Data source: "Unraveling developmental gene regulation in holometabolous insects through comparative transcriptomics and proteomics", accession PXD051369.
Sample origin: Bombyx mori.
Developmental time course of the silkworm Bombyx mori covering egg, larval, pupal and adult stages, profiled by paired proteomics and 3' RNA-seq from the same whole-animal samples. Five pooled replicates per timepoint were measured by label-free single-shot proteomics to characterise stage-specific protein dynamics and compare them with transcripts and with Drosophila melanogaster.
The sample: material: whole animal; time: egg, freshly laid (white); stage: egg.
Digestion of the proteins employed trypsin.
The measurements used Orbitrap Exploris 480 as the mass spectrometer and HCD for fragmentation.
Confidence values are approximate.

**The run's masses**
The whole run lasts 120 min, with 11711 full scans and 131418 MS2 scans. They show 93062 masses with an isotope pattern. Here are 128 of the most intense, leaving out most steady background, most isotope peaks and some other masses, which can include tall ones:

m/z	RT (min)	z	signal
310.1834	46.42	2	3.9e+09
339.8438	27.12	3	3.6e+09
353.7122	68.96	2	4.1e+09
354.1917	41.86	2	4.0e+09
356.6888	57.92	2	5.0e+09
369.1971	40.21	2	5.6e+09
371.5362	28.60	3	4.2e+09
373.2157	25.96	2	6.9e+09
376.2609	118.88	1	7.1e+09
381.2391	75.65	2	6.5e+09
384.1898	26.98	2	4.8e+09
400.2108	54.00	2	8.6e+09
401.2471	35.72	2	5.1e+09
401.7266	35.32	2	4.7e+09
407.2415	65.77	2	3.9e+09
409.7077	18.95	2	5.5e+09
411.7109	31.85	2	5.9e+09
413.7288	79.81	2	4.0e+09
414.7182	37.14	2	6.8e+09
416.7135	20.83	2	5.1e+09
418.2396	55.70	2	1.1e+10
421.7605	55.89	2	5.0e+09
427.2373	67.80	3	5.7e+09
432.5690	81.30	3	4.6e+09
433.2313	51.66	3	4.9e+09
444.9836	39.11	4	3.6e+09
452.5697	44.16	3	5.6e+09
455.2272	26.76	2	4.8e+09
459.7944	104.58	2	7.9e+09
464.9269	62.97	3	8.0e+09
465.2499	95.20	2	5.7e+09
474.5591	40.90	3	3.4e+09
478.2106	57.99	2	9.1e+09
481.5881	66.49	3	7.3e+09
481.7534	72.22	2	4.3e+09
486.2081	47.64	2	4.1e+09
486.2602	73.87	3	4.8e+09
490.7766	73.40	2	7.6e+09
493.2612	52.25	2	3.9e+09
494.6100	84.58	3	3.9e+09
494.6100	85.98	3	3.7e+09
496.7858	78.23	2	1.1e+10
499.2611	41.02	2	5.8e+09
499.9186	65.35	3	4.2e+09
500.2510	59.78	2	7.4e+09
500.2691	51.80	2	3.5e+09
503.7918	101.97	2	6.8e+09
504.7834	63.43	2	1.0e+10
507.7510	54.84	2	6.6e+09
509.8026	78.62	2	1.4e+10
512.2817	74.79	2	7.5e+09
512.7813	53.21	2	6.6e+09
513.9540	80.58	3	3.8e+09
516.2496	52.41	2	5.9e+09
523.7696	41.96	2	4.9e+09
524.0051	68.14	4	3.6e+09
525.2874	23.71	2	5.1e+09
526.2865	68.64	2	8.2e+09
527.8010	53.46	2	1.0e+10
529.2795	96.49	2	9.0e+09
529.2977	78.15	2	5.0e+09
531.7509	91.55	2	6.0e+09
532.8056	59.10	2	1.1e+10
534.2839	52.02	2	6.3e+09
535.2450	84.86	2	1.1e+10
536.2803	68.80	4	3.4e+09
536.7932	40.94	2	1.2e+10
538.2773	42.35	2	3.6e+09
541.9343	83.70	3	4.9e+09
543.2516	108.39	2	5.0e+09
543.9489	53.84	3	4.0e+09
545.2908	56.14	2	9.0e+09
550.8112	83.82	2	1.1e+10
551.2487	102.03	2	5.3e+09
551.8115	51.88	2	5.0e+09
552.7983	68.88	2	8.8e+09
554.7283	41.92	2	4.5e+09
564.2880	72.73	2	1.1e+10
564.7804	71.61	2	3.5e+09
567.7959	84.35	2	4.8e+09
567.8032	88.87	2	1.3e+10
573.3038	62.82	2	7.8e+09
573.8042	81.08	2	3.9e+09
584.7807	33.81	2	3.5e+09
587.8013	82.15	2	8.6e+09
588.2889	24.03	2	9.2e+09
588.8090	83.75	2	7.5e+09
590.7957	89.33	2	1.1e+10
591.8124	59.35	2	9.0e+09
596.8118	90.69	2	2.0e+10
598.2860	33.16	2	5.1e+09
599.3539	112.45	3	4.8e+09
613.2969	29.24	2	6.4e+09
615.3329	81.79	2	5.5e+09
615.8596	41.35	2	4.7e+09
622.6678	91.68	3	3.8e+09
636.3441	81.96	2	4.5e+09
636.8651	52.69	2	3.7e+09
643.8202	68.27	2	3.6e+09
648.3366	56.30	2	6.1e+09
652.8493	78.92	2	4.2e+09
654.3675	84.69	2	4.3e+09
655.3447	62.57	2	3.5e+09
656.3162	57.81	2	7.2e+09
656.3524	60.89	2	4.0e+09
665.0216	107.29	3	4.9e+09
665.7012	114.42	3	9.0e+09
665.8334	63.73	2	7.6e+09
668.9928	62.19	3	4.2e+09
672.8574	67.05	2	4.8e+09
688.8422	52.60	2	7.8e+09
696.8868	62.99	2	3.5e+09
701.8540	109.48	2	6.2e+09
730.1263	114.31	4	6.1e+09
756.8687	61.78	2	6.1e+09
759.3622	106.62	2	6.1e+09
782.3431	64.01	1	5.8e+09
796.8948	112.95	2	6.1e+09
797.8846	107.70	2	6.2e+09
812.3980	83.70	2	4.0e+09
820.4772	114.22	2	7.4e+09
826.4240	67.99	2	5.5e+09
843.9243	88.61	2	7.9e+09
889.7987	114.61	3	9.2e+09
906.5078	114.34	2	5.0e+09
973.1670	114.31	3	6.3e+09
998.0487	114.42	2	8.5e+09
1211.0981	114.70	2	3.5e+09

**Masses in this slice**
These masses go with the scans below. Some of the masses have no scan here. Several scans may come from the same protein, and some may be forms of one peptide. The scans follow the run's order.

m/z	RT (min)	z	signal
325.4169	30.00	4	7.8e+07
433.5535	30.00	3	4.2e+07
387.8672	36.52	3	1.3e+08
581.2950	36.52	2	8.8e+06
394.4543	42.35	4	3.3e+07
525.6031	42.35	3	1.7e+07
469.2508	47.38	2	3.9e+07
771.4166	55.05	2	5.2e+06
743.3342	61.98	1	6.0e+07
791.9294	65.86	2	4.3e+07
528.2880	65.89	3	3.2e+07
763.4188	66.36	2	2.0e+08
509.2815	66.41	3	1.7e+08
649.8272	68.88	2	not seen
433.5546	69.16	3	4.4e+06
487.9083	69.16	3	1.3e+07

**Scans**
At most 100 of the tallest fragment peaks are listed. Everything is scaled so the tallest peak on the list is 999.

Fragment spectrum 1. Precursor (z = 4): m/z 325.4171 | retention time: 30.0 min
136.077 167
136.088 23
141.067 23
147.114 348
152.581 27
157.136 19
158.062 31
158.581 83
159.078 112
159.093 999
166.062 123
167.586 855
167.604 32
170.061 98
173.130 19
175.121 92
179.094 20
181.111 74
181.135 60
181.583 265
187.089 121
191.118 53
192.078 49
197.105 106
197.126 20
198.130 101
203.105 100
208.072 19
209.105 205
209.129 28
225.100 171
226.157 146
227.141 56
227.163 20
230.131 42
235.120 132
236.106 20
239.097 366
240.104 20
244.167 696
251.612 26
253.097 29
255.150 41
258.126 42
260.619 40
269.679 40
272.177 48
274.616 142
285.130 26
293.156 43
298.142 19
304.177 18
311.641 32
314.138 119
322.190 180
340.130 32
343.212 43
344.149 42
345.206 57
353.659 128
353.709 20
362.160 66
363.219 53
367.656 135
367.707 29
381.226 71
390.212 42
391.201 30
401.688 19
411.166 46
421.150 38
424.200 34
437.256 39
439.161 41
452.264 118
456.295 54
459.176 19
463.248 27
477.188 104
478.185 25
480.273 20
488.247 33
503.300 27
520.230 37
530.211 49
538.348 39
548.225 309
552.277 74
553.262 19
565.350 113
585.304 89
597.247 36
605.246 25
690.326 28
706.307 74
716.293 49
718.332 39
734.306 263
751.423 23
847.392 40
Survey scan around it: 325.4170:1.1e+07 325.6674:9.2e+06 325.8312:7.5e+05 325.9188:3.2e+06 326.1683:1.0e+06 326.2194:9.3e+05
Peptide: HSHDAWLAHPK
Probability correct: 99%
Peak labels:
  147.11 y1 +K
  244.17 y2 +P
  381.23 y3 +H
  191.12 y3++
  452.26 y4 +A
  565.35 y5 +L
  751.42 y6 +W
  225.10 b2 +HS
  362.16 b3 +H
  181.58 b3++
  477.19 b4 +D
  239.10 b4++
  548.23 b5 +A
  274.62 b5++
  734.31 b6 +W
  367.66 b6++
  847.39 b7 +L
  424.20 b7++
  226.16 y2-H2O
  227.14 y2-NH3
  363.22 y3-H2O
  367.71 y6-NH3++
  344.15 b3-H2O
  459.18 b4-H2O
  530.21 b5-H2O
  716.29 b6-H2O
  197.11 a2
  520.23 a5
  706.31 a6
  181.11 internal AH-CO
  209.11 internal AH
  230.13 internal AW-CO
  235.12 internal HP
  253.10 internal HD
  258.13 internal AW
  322.19 internal LAH
  340.13 internal SHD
  411.17 internal SHDA
  159.09 imm W

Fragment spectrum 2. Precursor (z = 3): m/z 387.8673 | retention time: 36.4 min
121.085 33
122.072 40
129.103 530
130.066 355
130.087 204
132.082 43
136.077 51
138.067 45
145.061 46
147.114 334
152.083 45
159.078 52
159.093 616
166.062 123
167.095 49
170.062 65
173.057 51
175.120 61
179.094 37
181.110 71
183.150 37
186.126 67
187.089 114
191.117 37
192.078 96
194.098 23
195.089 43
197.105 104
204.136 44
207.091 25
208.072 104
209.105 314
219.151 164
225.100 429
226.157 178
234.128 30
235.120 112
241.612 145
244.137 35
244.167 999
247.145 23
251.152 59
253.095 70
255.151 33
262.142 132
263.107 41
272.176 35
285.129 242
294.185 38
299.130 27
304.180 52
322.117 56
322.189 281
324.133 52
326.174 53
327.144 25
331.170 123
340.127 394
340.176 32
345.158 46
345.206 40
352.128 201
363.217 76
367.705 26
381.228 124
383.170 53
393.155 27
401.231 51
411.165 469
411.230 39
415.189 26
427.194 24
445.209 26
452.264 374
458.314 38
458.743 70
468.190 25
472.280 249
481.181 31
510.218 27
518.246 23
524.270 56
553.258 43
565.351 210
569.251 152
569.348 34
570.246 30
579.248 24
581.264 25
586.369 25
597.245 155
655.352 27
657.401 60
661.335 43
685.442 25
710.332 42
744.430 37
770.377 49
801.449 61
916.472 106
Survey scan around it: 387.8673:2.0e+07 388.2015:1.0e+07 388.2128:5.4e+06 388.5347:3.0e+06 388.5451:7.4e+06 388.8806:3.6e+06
Compared with scan 1, this peptide measures about 137.06 Da lighter. The peaks in common include that scan's y1, y2, y3, y3++, y4 and y5. Shifted by that mass, divided by the ion's charge: that scan's b3 to 225.10 (b2 here), b4 to 340.13 (b3 here), b5 to 411.17 (b4 here), b6 to 597.25 (b5 here), b6++ to 299.13 (b5++ here).
Peptide: SHDAWLAHPK
Probability correct: 99%
Peak labels:
  147.11 y1 +K
  244.17 y2 +P
  381.23 y3 +H
  191.12 y3++
  452.26 y4 +A
  565.35 y5 +L
  225.10 b2 +SH
  340.13 b3 +D
  411.17 b4 +A
  597.25 b5 +W
  299.13 b5++
  710.33 b6 +L
  129.10 y1-H2O
  130.09 y1-NH3
  226.16 y2-H2O
  363.22 y3-H2O
  367.71 y6-NH3++
  207.09 b2-H2O
  322.12 b3-H2O
  393.16 b4-H2O
  197.11 a2
  383.17 a4
  569.25 a5
  181.11 internal AH-CO
  209.11 internal AH
  235.12 internal HP
  253.10 internal HD
  322.19 internal LAH
  324.13 internal HDA
  159.09 imm W

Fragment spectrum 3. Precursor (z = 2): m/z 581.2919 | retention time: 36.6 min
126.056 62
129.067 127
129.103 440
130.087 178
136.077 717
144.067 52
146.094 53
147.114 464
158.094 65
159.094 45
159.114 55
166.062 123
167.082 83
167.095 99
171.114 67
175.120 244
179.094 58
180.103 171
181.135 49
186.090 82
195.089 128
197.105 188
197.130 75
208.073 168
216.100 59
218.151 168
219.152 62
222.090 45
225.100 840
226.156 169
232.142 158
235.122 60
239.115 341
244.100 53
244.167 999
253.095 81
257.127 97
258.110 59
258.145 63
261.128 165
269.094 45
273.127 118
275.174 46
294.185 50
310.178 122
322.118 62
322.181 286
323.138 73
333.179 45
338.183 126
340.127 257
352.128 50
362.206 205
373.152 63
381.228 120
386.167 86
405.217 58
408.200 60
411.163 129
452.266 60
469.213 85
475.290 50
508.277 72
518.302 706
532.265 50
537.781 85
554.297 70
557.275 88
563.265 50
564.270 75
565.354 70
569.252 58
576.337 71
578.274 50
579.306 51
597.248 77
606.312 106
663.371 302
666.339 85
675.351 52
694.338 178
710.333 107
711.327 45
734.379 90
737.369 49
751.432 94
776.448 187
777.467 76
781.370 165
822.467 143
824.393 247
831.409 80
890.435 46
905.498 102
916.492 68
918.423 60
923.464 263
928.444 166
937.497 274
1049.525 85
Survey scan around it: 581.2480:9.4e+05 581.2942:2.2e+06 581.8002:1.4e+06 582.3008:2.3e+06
The same neutral mass as scan 2, at another charge and at about the same time. Shared peaks include that scan's b4, b5, b6, y1, y2, y3, y4 and y5.
Peptide: SHDAWLAHPK
Probability correct: 90%
Peak labels:
  147.11 y1 +K
  244.17 y2 +P
  381.23 y3 +H
  452.27 y4 +A
  565.35 y5 +L
  751.43 y6 +W
  822.47 y7 +A
  937.50 y8 +D
  537.78 y9++ +H
  225.10 b2 +SH
  340.13 b3 +D
  411.16 b4 +A
  597.25 b5 +W
  710.33 b6 +L
  781.37 b7 +A
  918.42 b8 +H
  129.10 y1-H2O
  130.09 y1-NH3
  226.16 y2-H2O
  322.12 b3-H2O
  197.11 a2
  569.25 a5
  890.44 a8
  373.15 internal DAW
  159.09 imm W

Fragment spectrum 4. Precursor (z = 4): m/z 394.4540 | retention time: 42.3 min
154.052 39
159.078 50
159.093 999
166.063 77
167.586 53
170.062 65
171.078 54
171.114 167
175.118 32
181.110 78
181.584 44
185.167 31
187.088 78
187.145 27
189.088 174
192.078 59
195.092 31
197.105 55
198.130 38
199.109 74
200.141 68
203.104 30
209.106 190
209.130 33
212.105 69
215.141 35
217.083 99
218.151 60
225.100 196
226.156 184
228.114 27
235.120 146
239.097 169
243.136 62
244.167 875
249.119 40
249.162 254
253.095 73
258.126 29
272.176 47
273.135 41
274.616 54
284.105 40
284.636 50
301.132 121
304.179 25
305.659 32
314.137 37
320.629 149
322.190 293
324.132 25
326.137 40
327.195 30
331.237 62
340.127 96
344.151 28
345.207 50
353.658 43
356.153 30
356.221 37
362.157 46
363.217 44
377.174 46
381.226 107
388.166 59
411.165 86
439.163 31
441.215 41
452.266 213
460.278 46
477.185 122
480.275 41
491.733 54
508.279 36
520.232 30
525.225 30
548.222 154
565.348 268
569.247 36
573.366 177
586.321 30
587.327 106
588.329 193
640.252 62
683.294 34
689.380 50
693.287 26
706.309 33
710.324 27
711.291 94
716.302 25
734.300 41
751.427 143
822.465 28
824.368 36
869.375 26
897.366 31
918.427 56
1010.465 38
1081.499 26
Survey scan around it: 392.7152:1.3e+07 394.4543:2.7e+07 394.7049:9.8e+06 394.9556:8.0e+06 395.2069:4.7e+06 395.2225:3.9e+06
Compared with scan 1, the neutral mass is about 276.15 Da heavier. The peaks in common include that scan's y2, y3, y4, y5 and y6. Moved by the same mass, divided by the ion's charge: that scan's b4++ to 377.17 (b6++ here), b5 to 824.37 (b7 here), b6 to 1010.47 (b8 here).
Peptide: LYHSHDAWLAHPK
Probability correct: 99%
Peak labels:
  244.17 y2 +PK
  381.23 y3 +H
  452.27 y4 +A
  565.35 y5 +L
  751.43 y6 +W
  822.47 y7 +A
  377.17 b6++
  824.37 b7 +A
  1010.47 b8 +W
  226.16 y2-H2O
  363.22 y3-H2O
  249.16 a2
  322.19 internal LAH
  324.13 internal HDA
  340.13 internal SHD
  344.15 internal HSH-H2O
  362.16 internal HSH
  388.17 internal YHS
  411.17 internal SHDA
  477.19 internal HSHD
  525.23 internal YHSH
  159.09 imm W

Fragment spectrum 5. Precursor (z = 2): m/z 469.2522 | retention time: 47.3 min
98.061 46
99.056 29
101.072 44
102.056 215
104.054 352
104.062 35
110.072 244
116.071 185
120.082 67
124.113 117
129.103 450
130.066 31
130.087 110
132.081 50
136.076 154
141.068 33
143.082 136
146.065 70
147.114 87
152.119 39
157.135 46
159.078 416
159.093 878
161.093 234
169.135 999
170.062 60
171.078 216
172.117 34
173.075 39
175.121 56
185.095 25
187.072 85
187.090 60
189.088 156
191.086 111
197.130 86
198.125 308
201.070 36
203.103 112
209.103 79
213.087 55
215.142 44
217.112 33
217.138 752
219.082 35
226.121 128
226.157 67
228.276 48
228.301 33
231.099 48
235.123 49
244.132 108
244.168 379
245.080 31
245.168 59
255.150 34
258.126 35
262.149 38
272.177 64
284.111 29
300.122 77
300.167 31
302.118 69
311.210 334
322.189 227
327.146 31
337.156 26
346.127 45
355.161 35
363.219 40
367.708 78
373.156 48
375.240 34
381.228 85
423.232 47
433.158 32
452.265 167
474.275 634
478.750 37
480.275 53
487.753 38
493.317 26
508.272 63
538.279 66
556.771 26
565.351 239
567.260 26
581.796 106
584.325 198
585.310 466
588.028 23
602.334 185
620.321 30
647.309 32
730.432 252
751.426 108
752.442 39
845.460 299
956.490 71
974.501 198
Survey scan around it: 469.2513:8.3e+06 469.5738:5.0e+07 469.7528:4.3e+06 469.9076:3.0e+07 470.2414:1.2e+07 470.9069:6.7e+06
Compared with scan 3, the neutral mass is about 224.08 Da lighter. Recurring here: scan 3's y1, y2, y3, y4, y5 and y6.
Peptide: DAWLAHPK
Probability correct: 90%
Peak labels:
  147.11 y1 +K
  244.17 y2 +P
  381.23 y3 +H
  452.27 y4 +A
  565.35 y5 +L
  751.43 y6 +W
  187.07 b2 +DA
  373.16 b3 +W
  129.10 y1-H2O
  130.09 y1-NH3
  226.16 y2-H2O
  363.22 y3-H2O
  367.71 y6-NH3++
  159.08 a2
  322.19 internal LAH
  508.27 internal WLAH
  110.07 imm H
  159.09 imm W

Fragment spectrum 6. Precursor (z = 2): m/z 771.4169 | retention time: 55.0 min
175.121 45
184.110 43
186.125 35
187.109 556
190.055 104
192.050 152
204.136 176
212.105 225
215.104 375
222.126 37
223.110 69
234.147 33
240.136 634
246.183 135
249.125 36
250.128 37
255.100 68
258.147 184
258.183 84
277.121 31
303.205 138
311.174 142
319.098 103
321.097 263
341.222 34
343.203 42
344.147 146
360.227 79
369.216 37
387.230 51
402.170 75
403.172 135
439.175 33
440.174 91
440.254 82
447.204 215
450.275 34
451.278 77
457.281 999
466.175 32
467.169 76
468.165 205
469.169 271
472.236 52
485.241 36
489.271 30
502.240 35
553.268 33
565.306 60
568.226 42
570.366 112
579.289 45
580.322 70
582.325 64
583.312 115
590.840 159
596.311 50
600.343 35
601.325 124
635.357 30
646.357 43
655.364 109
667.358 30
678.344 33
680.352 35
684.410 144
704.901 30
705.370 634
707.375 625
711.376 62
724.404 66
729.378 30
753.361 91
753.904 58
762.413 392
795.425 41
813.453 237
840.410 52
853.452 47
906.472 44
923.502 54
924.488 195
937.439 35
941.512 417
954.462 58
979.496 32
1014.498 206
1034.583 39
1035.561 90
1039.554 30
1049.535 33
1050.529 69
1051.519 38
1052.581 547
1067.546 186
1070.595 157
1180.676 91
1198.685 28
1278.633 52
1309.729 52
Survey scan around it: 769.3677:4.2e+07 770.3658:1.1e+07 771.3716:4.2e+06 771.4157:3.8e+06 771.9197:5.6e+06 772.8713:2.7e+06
Peptide: no reliable match

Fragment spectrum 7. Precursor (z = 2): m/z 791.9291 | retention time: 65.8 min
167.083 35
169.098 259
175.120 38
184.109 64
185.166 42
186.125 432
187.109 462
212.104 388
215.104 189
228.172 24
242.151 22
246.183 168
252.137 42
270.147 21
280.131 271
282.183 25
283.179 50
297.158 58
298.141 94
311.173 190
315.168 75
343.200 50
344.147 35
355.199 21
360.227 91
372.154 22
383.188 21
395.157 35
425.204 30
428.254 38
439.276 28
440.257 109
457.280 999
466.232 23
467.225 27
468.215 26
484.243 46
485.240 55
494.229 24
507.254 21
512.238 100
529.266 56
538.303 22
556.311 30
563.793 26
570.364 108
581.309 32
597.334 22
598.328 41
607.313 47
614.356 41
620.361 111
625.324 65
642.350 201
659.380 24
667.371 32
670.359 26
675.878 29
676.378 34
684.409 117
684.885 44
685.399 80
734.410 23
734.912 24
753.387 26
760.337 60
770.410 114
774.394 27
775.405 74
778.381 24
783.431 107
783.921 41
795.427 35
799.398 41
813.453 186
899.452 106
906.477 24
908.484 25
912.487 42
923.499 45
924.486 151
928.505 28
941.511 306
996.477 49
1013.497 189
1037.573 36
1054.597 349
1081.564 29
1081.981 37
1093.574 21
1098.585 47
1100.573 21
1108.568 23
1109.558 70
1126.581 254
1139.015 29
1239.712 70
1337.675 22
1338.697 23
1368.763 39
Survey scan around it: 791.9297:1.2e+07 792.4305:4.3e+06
Peptide: DVEK(cam)LQENLPNVK
Probability correct: 90%
Peak labels:
  246.18 y2 +VK
  360.23 y3 +N
  457.28 y4 +P
  570.36 y5 +L
  684.41 y6 +N
  813.45 y7 +E
  941.51 y8 +Q
  1054.60 y9 +L
  1239.71 y10 +K(cam)
  620.36 y10++
  1368.76 y11 +E
  684.89 y11++
  734.41 y12++ +V
  215.10 b2 +DV
  344.15 b3 +E
  529.27 b4 +K(cam)
  642.35 b5 +L
  770.41 b6 +Q
  899.45 b7 +E
  1013.50 b8 +N
  507.25 b8++
  1126.58 b9 +L
  563.79 b9++
  1337.68 b11 +PN
  228.17 y2-H2O
  343.20 y3-NH3
  440.26 y4-NH3
  923.50 y8-H2O
  924.49 y8-NH3
  1037.57 y9-NH3
  675.88 y11-H2O++
  512.24 b4-NH3
  625.32 b5-NH3
  753.39 b6-NH3
  996.48 b8-NH3
  1108.57 b9-H2O
  1109.56 b9-NH3
  187.11 a2
  614.36 a5
  1098.59 a9
  184.11 internal PN-CO
  212.10 internal PN
  242.15 internal LQ
  297.16 internal EK(cam)-H2O
  311.17 internal PNV
  315.17 internal EK(cam)
  372.15 internal QEN
  428.25 internal EK(cam)L
  485.24 internal LQEN
  556.31 internal EK(cam)LQ
  676.38 y11-H2O++ iso1
  734.91 y12++ iso1

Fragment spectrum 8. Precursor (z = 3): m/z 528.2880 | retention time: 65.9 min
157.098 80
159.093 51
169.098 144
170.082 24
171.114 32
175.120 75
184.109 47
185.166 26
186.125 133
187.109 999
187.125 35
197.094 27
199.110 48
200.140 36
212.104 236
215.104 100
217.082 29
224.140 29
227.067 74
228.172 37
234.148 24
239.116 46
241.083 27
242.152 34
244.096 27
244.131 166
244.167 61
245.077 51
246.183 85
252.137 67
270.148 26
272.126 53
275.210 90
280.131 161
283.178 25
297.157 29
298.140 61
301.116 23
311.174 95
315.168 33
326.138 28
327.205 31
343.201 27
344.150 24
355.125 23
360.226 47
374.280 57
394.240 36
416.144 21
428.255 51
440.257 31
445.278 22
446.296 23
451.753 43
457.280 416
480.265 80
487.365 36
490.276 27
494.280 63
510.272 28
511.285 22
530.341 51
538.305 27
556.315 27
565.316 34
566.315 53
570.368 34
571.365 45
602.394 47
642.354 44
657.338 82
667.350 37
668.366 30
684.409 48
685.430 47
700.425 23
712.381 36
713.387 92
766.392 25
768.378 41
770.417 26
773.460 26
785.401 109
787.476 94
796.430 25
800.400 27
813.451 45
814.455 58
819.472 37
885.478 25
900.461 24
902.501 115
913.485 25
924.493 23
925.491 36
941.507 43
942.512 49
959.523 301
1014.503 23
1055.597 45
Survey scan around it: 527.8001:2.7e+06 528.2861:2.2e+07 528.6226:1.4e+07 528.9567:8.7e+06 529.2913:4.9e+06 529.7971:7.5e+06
Peptide: no peptide assigned

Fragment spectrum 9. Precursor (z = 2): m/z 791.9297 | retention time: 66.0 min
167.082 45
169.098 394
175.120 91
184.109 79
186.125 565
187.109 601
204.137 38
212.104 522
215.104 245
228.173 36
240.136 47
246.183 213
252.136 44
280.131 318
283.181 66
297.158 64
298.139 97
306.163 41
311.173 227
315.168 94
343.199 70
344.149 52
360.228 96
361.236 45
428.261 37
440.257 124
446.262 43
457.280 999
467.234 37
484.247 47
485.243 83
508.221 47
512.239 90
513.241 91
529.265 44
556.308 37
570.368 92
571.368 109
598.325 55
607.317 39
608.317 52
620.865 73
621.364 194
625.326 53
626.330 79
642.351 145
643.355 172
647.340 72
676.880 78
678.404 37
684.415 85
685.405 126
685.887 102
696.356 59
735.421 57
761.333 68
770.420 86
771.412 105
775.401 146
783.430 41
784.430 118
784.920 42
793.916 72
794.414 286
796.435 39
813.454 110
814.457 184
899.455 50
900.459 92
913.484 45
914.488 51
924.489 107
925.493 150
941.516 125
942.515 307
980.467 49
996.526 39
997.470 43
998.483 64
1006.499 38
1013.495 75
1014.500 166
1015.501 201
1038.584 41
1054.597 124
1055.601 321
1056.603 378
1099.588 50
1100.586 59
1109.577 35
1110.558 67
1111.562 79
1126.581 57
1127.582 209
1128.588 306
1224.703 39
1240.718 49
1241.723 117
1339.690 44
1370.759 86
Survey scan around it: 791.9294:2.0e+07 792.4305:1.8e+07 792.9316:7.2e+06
The same precursor as scan 7 and at about the same time. Recurring here: scan 7's y2, y3, y4, y5, y6, y7, y8 and y9.
Peptide: DVEK(cam)LQENLPNVK
Probability correct: 75%
Not ruled out: something unlisted (confidence 25%)
Peak labels:
  246.18 y2 +VK
  360.23 y3 +N
  457.28 y4 +P
  570.37 y5 +L
  684.42 y6 +N
  813.45 y7 +E
  941.52 y8 +Q
  1054.60 y9 +L
  215.10 b2 +DV
  344.15 b3 +E
  529.27 b4 +K(cam)
  642.35 b5 +L
  899.46 b7 +QE
  1013.50 b8 +N
  1126.58 b9 +L
  228.17 y2-H2O
  343.20 y3-NH3
  440.26 y4-NH3
  924.49 y8-NH3
  512.24 b4-NH3
  625.33 b5-NH3
  187.11 a2
  311.17 internal PNV
  485.24 internal LQEN

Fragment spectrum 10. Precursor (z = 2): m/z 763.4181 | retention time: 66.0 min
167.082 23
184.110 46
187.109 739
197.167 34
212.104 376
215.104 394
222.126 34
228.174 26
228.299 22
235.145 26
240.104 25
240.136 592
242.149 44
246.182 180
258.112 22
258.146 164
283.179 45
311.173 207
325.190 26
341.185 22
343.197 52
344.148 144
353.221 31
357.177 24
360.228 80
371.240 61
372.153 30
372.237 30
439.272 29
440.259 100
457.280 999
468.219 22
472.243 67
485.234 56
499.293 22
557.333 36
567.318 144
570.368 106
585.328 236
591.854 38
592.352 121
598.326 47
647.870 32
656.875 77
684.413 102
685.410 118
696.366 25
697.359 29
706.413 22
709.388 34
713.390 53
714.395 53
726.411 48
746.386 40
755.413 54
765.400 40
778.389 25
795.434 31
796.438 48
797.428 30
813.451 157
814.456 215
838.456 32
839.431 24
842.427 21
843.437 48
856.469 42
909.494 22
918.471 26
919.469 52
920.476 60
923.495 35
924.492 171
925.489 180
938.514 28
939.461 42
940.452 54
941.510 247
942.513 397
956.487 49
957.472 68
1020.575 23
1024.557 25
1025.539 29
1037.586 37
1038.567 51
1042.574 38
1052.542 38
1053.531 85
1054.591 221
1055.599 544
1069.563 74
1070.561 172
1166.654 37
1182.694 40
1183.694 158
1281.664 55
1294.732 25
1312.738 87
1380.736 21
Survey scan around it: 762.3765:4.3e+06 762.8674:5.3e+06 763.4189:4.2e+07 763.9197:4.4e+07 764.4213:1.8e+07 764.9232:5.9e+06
Against scan 7, the neutral mass is about 57.02 Da lighter. Shared peaks include scan 7's y2, y3, y4, y5, y6, y7, y8 and y9. Moved by the same mass: that scan's b4 to 472.24, b5 to 585.33, b6 to 713.39, b7 to 842.43, b8 to 956.49.
Peptide: DVEKLQENLPNVK
Probability correct: 99%
Peak labels:
  246.18 y2 +VK
  360.23 y3 +N
  457.28 y4 +P
  570.37 y5 +L
  684.41 y6 +N
  813.45 y7 +E
  941.51 y8 +Q
  1054.59 y9 +L
  1182.69 y10 +K
  591.85 y10++
  215.10 b2 +DV
  344.15 b3 +E
  472.24 b4 +K
  585.33 b5 +L
  713.39 b6 +Q
  842.43 b7 +E
  956.49 b8 +N
  1069.56 b9 +L
  228.17 y2-H2O
  343.20 y3-NH3
  439.27 y4-H2O
  440.26 y4-NH3
  795.43 y7-H2O
  796.44 y7-NH3
  923.50 y8-H2O
  924.49 y8-NH3
  1037.59 y9-NH3
  647.87 y11-NH3++
  567.32 b5-H2O
  696.37 b6-NH3
  939.46 b8-NH3
  1052.54 b9-NH3
  187.11 a2
  557.33 a5
  184.11 internal PN-CO
  212.10 internal PN
  240.14 internal EK-H2O
  258.11 internal QE
  258.15 internal EK
  311.17 internal PNV
  325.19 internal NLP
  357.18 internal ENL
  372.15 internal QEN
  499.29 internal EKLQ
  925.49 y8-NH3 iso1

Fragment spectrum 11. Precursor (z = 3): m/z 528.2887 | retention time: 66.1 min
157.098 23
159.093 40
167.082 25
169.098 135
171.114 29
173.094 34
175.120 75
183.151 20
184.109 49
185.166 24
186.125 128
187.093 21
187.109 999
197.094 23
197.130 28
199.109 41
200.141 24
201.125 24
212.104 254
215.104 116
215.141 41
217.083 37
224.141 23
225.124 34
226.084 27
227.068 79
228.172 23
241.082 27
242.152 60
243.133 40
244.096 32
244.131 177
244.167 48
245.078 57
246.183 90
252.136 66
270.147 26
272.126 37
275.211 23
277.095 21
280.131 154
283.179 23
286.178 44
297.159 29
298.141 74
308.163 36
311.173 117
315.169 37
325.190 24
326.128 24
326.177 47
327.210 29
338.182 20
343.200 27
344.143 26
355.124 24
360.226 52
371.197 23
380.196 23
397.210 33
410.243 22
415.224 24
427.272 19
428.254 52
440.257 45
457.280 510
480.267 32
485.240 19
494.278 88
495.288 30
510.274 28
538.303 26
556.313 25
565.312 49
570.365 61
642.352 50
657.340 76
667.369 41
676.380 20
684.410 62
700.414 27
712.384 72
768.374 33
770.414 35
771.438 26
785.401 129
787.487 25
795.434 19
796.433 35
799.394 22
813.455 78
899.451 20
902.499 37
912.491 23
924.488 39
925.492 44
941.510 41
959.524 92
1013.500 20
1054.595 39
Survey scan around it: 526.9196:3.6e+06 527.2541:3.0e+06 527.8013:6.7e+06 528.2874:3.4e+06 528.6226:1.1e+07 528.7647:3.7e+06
The same neutral mass as scan 7, in a different charge state and at about the same time. Recurring here: scan 7's y2, y3, y4, y5, y6, y7, y8 and y9.
Peptide: DVEK(cam)LQENLPNVK
Probability correct: 65%
Not ruled out: (cam)-DVEKLQENLPNVK (confidence 5%); something unlisted (confidence 30%)
Positional isomers that this scan does not fully resolve.
Peak labels (best match):
  246.18 y2 +VK
  360.23 y3 +N
  457.28 y4 +P
  570.37 y5 +L
  684.41 y6 +N
  813.46 y7 +E
  941.51 y8 +Q
  1054.60 y9 +L
  215.10 b2 +DV
  344.14 b3 +E
  642.35 b5 +K(cam)L
  770.41 b6 +Q
  899.45 b7 +E
  1013.50 b8 +N
  228.17 y2-H2O
  343.20 y3-NH3
  440.26 y4-NH3
  795.43 y7-H2O
  796.43 y7-NH3
  924.49 y8-NH3
  676.38 y11-NH3++
  197.09 b2-H2O
  187.11 a2
  184.11 internal PN-CO
  212.10 internal PN
  226.08 internal EN-H2O
  242.15 internal LQ
  244.10 internal EN
  297.16 internal EK(cam)-H2O
  311.17 internal PNV
  315.17 internal EK(cam)
  325.19 internal NLP
  371.20 internal LQE
  410.24 internal EK(cam)L-H2O
  427.27 internal K(cam)LQ
  428.25 internal EK(cam)L
  485.24 internal LQEN
  556.31 internal EK(cam)LQ
  925.49 y8-NH3 iso1

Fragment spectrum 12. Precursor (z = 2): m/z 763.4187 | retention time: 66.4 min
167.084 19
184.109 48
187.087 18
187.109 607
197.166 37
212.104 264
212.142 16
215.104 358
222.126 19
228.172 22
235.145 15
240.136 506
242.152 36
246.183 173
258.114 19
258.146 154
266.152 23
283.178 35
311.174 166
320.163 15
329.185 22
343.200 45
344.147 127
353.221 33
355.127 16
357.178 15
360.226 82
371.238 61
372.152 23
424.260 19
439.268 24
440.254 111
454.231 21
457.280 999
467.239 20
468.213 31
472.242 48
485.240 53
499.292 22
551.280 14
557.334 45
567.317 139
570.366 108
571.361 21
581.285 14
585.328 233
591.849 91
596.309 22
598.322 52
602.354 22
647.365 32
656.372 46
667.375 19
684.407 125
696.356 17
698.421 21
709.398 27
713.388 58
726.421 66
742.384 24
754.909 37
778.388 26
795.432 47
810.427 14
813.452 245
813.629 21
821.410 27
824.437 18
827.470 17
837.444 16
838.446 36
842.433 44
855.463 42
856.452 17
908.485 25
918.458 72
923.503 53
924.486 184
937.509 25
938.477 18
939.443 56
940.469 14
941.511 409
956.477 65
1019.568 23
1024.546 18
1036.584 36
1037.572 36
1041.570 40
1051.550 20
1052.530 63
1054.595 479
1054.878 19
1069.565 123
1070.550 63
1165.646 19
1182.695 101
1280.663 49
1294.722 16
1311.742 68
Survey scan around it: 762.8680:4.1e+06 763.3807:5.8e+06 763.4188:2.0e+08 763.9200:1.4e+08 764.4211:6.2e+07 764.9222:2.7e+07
Same precursor as scan 10 and at about the same time. Recurring here: that scan's y4, y5, y6, y7, y8, y9, y10 and y10++.
Peptide: DVEKLQENLPNVK
Probability correct: 99%
Peak labels:
  246.18 y2 +VK
  360.23 y3 +N
  457.28 y4 +P
  570.37 y5 +L
  684.41 y6 +N
  813.45 y7 +E
  941.51 y8 +Q
  1054.60 y9 +L
  1182.70 y10 +K
  591.85 y10++
  1311.74 y11 +E
  656.37 y11++
  215.10 b2 +DV
  344.15 b3 +E
  472.24 b4 +K
  585.33 b5 +L
  713.39 b6 +Q
  842.43 b7 +E
  956.48 b8 +N
  1069.57 b9 +L
  1280.66 b11 +PN
  228.17 y2-H2O
  343.20 y3-NH3
  439.27 y4-H2O
  440.25 y4-NH3
  667.38 y6-NH3
  795.43 y7-H2O
  923.50 y8-H2O
  924.49 y8-NH3
  1036.58 y9-H2O
  1037.57 y9-NH3
  1294.72 y11-NH3
  647.37 y11-H2O++
  454.23 b4-H2O
  567.32 b5-H2O
  696.36 b6-NH3
  939.44 b8-NH3
  1051.55 b9-H2O
  1052.53 b9-NH3
  187.11 a2
  557.33 a5
  1041.57 a9
  754.91 precursor-NH3++
  184.11 internal PN-CO
  212.10 internal PN
  240.14 internal EK-H2O
  242.15 internal LQ
  258.15 internal EK
  311.17 internal PNV
  357.18 internal ENL
  372.15 internal QEN
  424.26 internal LPNV
  485.24 internal LQEN
  499.29 internal EKLQ

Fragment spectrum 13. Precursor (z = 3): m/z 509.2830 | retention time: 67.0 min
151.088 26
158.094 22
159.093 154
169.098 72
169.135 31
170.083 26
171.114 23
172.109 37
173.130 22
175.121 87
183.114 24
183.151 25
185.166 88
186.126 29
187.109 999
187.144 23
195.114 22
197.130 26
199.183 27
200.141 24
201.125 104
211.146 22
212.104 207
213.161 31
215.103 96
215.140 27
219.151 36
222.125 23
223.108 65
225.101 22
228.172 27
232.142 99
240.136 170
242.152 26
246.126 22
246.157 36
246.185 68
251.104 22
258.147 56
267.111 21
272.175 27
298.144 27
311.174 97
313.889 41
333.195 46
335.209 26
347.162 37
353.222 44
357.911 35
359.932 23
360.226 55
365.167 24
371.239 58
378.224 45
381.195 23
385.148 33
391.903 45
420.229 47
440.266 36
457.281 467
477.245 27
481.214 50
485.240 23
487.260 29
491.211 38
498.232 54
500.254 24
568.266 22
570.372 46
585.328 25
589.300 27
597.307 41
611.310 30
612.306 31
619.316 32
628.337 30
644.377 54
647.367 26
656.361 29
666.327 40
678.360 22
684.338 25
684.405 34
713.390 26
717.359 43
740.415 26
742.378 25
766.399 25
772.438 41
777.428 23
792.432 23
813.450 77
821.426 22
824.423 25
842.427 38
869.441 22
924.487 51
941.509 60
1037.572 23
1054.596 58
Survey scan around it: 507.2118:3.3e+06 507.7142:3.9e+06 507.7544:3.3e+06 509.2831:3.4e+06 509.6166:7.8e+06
Same neutral mass as scan 12, at another charge. Recurring here: that scan's y3, y4, y5, y6, y7, y8, y9 and y11++.
Peptide: DVEKLQENLPNVK
Probability correct: 99%
Peak labels:
  246.19 y2 +VK
  360.23 y3 +N
  457.28 y4 +P
  570.37 y5 +L
  684.41 y6 +N
  813.45 y7 +E
  941.51 y8 +Q
  1054.60 y9 +L
  656.36 y11++ +EK
  215.10 b2 +DV
  585.33 b5 +EKL
  713.39 b6 +Q
  842.43 b7 +E
  228.17 y2-H2O
  924.49 y8-NH3
  1037.57 y9-NH3
  647.37 y11-H2O++
  824.42 b7-H2O
  187.11 a2
  311.17 internal PNV
  485.24 internal LQEN

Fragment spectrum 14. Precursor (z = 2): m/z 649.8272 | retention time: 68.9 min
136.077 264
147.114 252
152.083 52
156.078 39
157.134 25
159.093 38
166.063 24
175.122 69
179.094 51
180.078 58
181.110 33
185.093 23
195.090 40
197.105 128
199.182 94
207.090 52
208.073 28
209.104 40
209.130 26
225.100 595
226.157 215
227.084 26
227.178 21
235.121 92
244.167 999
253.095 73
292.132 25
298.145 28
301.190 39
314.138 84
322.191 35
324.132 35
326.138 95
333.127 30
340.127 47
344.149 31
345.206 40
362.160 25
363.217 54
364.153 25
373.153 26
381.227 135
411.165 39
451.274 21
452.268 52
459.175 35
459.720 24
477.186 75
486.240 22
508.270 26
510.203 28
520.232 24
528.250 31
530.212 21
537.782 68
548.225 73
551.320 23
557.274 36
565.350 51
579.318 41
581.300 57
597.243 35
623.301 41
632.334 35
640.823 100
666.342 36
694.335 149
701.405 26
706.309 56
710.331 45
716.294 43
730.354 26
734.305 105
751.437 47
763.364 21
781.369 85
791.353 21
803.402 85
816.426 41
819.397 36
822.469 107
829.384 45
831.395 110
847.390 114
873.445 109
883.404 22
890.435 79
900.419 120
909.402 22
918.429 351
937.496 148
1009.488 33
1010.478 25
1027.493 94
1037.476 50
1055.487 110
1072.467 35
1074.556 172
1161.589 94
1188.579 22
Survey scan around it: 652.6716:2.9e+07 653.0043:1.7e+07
Same neutral mass as scan 1, at another charge, but 39 min later. Recurring here: scan 1's b6, b7, y1, y2, y3, y4, y5 and y6.
Peptide: HSHDAWLAHPK
Probability correct: 99%
Peak labels:
  147.11 y1 +K
  244.17 y2 +P
  381.23 y3 +H
  452.27 y4 +A
  565.35 y5 +L
  751.44 y6 +W
  822.47 y7 +A
  937.50 y8 +D
  1074.56 y9 +H
  537.78 y9++
  1161.59 y10 +S
  581.30 y10++
  225.10 b2 +HS
  362.16 b3 +H
  477.19 b4 +D
  548.23 b5 +A
  734.31 b6 +W
  847.39 b7 +L
  918.43 b8 +A
  459.72 b8++
  1055.49 b9 +H
  528.25 b9++
  226.16 y2-H2O
  363.22 y3-H2O
  207.09 b2-H2O
  344.15 b3-H2O
  459.18 b4-H2O
  530.21 b5-H2O
  716.29 b6-H2O
  829.38 b7-H2O
  900.42 b8-H2O
  1037.48 b9-H2O
  197.11 a2
  520.23 a5
  706.31 a6
  819.40 a7
  890.44 a8
  1027.49 a9
  640.82 precursor-H2O++
  181.11 internal AH-CO
  209.10 internal AH
  235.12 internal HP
  253.10 internal HD
  322.19 internal LAH
  324.13 internal HDA
  340.13 internal SHD
  373.15 internal DAW
  411.17 internal SHDA
  486.24 internal DAWL
  508.27 internal WLAH
  159.09 imm W

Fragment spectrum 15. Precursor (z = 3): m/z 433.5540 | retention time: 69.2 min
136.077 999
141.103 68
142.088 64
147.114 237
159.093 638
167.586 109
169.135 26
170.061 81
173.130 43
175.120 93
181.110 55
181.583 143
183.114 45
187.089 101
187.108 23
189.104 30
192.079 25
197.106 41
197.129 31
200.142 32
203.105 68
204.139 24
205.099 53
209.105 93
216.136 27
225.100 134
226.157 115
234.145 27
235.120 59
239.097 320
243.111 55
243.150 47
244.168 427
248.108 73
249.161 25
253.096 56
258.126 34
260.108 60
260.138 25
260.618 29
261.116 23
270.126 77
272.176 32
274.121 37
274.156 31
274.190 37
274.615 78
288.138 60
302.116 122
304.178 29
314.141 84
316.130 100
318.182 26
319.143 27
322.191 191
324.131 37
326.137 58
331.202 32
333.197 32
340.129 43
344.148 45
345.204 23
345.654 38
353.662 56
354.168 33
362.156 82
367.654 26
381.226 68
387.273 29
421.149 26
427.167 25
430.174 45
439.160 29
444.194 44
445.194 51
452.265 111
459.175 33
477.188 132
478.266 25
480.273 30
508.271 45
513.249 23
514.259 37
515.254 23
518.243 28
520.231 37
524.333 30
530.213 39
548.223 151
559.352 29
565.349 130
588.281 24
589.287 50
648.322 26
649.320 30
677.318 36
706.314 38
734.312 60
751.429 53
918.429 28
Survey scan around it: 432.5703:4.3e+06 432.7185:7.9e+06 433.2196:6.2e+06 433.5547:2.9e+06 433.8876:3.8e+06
Same neutral mass as scan 14, in a different charge state and at about the same time. The peaks in common include scan 14's b6, b8, y1, y2, y3, y4, y5 and y6.
Peptide: HSHDAWLAHPK
Probability correct: 99%
Peak labels:
  147.11 y1 +K
  244.17 y2 +P
  381.23 y3 +H
  452.27 y4 +A
  565.35 y5 +L
  751.43 y6 +W
  225.10 b2 +HS
  362.16 b3 +H
  181.58 b3++
  477.19 b4 +D
  239.10 b4++
  548.22 b5 +A
  274.62 b5++
  734.31 b6 +W
  367.65 b6++
  918.43 b8 +LA
  226.16 y2-H2O
  344.15 b3-H2O
  459.18 b4-H2O
  530.21 b5-H2O
  197.11 a2
  520.23 a5
  706.31 a6
  322.19 internal LAH
  324.13 internal HDA
  340.13 internal SHD
  508.27 internal WLAH
  159.09 imm W

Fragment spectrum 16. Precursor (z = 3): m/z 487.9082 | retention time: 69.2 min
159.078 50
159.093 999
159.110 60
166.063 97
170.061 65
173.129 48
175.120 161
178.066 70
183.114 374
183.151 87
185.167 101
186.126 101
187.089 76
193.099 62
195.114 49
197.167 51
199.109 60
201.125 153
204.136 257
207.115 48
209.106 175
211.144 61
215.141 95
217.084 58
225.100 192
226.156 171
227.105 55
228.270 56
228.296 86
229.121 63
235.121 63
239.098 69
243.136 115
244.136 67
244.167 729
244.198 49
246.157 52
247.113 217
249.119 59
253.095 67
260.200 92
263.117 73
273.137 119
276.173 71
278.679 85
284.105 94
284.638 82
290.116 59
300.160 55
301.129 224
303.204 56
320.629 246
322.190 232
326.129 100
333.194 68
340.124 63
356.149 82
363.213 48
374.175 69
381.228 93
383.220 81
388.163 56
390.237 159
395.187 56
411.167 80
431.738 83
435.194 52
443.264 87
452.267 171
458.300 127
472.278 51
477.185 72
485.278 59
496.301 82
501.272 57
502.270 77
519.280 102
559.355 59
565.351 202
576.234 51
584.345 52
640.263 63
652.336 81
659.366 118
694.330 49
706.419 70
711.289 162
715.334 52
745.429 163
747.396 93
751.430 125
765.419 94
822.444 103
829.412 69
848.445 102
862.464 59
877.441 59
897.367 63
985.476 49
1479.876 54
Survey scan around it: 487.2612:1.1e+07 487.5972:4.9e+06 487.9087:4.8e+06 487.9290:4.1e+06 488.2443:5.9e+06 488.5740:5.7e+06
Compared with scan 4, this peptide measures about 113.08 Da lighter. Shared peaks include scan 4's y2, y3, y4, y5 and y6. Moved by the same mass, divided by the ion's charge: scan 4's b6++ to 320.63 (b5++ here), b7 to 711.29 (b6 here), b8 to 897.37 (b7 here).
Peptide: YHSHDAWLAHPK
Probability correct: 99%
Peak labels:
  244.17 y2 +PK
  381.23 y3 +H
  452.27 y4 +A
  565.35 y5 +L
  751.43 y6 +W
  301.13 b2 +YH
  388.16 b3 +S
  263.12 b4++ +H
  640.26 b5 +D
  320.63 b5++
  711.29 b6 +A
  356.15 b6++
  897.37 b7 +W
  226.16 y2-H2O
  363.21 y3-H2O
  273.14 a2
  322.19 internal LAH
  340.12 internal SHD
  411.17 internal SHDA
  477.19 internal HSHD
  159.09 imm W

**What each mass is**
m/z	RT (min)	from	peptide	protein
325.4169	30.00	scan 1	HSHDAWLAHPK	Egg-specific protein (Q17219)
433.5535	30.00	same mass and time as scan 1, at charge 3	HSHDAWLAHPK	Egg-specific protein (Q17219)
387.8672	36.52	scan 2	SHDAWLAHPK	Egg-specific protein (Q17219)
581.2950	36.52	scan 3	SHDAWLAHPK	Egg-specific protein (Q17219)
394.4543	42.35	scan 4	LYHSHDAWLAHPK	Egg-specific protein (Q17219)
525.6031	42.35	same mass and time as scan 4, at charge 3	LYHSHDAWLAHPK	Egg-specific protein (Q17219)
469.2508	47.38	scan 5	DAWLAHPK	Egg-specific protein (Q17219)
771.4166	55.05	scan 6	unknown	-
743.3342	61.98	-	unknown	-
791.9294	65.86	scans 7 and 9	DVEK(cam)LQENLPNVK	Egg-specific protein (Q17219)
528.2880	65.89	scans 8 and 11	DVEK(cam)LQENLPNVK (uncertain)	Egg-specific protein (Q17219), if the peptide is right
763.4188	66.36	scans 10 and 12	DVEKLQENLPNVK	Egg-specific protein (Q17219)
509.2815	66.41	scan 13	DVEKLQENLPNVK	Egg-specific protein (Q17219)
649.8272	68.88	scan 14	HSHDAWLAHPK	Egg-specific protein (Q17219)
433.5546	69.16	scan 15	HSHDAWLAHPK	Egg-specific protein (Q17219)
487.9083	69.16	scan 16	YHSHDAWLAHPK	Egg-specific protein (Q17219)

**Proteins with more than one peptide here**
- Scans 1, 2, 3, 4, 5, 7, 10, 12, 13, 14, 15 and 16: 6 peptides of Egg-specific protein (693022, Q17219). These scans cover residues 496-521 of its 559 residues. Scans 9 and 11 may belong here too.